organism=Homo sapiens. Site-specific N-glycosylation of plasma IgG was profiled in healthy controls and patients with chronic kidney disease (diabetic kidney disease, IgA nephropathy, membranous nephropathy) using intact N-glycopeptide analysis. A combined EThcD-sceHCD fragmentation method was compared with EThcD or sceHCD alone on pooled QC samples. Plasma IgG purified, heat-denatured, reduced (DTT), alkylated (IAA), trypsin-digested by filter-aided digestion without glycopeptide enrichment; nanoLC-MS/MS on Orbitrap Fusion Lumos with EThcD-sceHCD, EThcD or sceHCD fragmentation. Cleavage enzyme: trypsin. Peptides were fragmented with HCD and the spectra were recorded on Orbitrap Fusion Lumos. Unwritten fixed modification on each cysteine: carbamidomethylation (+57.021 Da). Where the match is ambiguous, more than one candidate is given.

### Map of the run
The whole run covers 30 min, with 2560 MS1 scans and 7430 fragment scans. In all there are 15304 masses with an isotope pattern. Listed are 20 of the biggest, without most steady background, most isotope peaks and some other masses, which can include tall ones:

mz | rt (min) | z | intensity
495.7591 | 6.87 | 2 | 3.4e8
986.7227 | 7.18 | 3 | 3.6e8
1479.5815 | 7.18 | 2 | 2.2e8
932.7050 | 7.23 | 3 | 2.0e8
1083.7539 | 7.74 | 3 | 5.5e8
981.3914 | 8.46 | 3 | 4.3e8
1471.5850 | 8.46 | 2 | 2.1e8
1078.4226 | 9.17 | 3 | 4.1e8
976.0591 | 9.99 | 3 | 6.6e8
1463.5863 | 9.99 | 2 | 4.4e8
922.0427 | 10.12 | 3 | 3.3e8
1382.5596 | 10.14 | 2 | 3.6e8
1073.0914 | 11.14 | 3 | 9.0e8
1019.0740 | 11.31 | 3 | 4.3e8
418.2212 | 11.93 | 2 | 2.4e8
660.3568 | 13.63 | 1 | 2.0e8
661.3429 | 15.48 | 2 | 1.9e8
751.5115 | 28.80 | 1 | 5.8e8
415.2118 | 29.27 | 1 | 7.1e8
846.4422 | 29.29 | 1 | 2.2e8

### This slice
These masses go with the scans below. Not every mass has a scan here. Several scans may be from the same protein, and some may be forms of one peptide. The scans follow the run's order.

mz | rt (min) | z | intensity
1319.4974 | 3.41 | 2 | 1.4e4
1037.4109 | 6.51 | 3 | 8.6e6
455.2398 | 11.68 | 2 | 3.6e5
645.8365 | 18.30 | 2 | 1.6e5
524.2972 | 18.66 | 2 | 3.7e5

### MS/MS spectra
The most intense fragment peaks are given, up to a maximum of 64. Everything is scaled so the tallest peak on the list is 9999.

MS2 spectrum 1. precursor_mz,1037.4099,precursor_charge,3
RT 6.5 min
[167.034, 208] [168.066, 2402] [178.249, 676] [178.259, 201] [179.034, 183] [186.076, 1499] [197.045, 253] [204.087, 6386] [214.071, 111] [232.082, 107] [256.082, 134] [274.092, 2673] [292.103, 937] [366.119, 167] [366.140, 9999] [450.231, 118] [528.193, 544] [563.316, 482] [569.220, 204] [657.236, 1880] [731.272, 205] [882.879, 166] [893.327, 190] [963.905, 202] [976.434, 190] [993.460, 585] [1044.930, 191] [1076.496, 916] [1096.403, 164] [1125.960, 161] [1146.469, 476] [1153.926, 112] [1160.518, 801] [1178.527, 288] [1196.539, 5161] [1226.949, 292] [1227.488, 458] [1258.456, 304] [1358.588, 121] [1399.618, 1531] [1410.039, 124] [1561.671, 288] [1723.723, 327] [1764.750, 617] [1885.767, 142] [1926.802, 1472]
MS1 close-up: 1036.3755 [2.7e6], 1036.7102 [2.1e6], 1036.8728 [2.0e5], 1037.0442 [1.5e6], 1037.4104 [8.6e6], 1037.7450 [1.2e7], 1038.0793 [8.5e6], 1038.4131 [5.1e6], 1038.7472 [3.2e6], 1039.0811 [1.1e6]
Top hit: N[Glycan:HexNAc5Hex5NeuAc1]NSDISSTR - highly likely
Ions assigned:
* 450.23 = y4
* 563.32 = y5
* 168.07 = HexNAc-2H2O oxonium
* 186.08 = HexNAc-H2O oxonium
* 204.09 = HexNAc oxonium
* 274.09 = NeuAc-H2O oxonium
* 292.10 = NeuAc oxonium
* 366.14 = HexHexNAc oxonium
* 528.19 = Hex2HexNAc oxonium
* 657.24 = HexHexNAcNeuAc oxonium
* 993.46 = Y0
* 1196.54 = Y1
* 1399.62 = Y2
* 1561.67 = Y3
* 1723.72 = Y4
* 1885.77 = Y5

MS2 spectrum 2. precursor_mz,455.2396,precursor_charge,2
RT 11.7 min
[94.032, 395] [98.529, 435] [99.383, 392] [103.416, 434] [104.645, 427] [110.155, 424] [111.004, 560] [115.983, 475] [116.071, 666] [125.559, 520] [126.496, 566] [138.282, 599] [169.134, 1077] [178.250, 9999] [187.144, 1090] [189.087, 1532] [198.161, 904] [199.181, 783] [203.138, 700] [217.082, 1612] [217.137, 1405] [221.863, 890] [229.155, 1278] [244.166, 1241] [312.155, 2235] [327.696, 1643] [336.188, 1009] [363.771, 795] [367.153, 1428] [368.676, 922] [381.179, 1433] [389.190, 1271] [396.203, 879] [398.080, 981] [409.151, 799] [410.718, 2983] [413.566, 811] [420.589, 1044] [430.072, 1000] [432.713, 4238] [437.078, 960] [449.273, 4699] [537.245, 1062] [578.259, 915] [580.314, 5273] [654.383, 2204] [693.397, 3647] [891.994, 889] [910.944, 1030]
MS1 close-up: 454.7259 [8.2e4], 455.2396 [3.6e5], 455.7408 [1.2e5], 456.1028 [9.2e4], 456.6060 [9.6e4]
Top hit: SELKASM[Oxidation]K - less likely
Ions assigned:
* 381.18 = y3
* 580.31 = y5
* 693.40 = y6
* 217.08 = b2
* 312.16 = b3-H2O
* 189.09 = a2

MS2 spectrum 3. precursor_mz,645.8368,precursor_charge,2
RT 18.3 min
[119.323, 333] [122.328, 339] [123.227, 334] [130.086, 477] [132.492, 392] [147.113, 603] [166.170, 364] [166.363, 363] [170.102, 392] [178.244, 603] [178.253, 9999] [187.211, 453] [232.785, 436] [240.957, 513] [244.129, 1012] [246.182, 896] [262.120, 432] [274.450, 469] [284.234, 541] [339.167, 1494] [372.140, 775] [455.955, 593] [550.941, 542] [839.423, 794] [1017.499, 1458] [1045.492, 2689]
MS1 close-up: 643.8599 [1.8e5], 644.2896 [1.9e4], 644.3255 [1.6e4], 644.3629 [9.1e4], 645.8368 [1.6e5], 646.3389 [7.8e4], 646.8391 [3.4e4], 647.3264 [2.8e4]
Top hit: CLINECVRVK - less likely
Ions assigned:
* 147.11 = y1
* 246.18 = y2
* 1045.49 = b8
* 130.09 = y1-NH3
* 1017.50 = a8

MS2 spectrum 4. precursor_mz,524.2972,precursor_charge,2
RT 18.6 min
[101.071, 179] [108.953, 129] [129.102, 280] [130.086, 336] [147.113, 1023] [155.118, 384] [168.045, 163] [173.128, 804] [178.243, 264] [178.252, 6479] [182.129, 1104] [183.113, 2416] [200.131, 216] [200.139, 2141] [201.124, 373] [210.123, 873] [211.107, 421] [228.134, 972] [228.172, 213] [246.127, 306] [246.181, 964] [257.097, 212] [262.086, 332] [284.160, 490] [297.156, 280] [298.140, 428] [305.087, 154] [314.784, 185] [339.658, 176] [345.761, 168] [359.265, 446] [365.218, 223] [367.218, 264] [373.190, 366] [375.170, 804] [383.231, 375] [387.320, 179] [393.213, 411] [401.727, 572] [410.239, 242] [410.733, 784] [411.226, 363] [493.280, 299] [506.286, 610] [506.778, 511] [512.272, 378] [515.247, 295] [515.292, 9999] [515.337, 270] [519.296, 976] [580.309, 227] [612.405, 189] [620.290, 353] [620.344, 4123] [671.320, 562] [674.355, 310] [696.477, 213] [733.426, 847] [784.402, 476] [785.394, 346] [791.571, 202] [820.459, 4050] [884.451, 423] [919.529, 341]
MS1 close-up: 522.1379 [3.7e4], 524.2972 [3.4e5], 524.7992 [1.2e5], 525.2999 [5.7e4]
Top hit: QVSLTCLVK - almost certain
Ions assigned:
* 147.11 = y1
* 246.18 = y2
* 359.27 = y3
* 519.30 = y4
* 620.34 = y5
* 733.43 = y6
* 367.22 = y6++
* 820.46 = y7
* 410.73 = y7++
* 919.53 = y8
* 228.13 = b2
* 129.10 = y1-H2O
* 130.09 = y1-NH3
* 228.17 = y2-H2O
* 401.73 = y7-H2O++
* 210.12 = b2-H2O
* 211.11 = b2-NH3
* 297.16 = b3-H2O
* 298.14 = b3-NH3
* 410.24 = b4-H2O
* 411.23 = b4-NH3
* 512.27 = b5-NH3
* 671.32 = b6-H2O
* 784.40 = b7-H2O
* 884.45 = b8-NH3
* 101.07 = a1
* 200.14 = a2
* 515.29 = precursor-H2O++
* 173.13 = internal-SL-CO
* 183.11 = internal-SL-H2O
* 201.12 = internal-SL
* 262.09 = internal-TC
* 373.19 = internal-CLV
* 375.17 = internal-LTC

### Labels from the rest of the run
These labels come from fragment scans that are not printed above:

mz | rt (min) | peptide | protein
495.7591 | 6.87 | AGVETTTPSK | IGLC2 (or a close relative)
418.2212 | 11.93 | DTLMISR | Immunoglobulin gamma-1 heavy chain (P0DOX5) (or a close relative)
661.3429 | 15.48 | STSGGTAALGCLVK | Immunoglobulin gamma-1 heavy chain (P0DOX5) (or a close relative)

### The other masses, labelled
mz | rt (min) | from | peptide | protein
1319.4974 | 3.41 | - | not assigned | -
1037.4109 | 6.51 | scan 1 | N[Glycan:HexNAc5Hex5NeuAc1]NSDISSTR | IGHM
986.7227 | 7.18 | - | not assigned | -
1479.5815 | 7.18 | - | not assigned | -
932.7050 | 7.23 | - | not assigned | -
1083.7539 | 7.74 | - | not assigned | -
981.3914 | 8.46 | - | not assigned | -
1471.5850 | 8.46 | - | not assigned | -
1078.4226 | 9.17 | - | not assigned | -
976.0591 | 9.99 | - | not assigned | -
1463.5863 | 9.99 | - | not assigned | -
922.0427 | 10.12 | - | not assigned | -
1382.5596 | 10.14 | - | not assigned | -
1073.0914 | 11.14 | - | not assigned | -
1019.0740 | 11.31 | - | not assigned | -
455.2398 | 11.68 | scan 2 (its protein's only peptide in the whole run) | SELKASM[Oxidation]K (only a guess) | ANXA2 (or a close relative), if the peptide is right (rests on one peptide)
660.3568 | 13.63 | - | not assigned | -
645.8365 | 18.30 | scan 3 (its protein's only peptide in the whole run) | CLINECVRVK (only a guess) | VWF, if the peptide is right (rests on one peptide)
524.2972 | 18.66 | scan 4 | QVSLTCLVK | Immunoglobulin gamma-1 heavy chain (P0DOX5) (or a close relative)
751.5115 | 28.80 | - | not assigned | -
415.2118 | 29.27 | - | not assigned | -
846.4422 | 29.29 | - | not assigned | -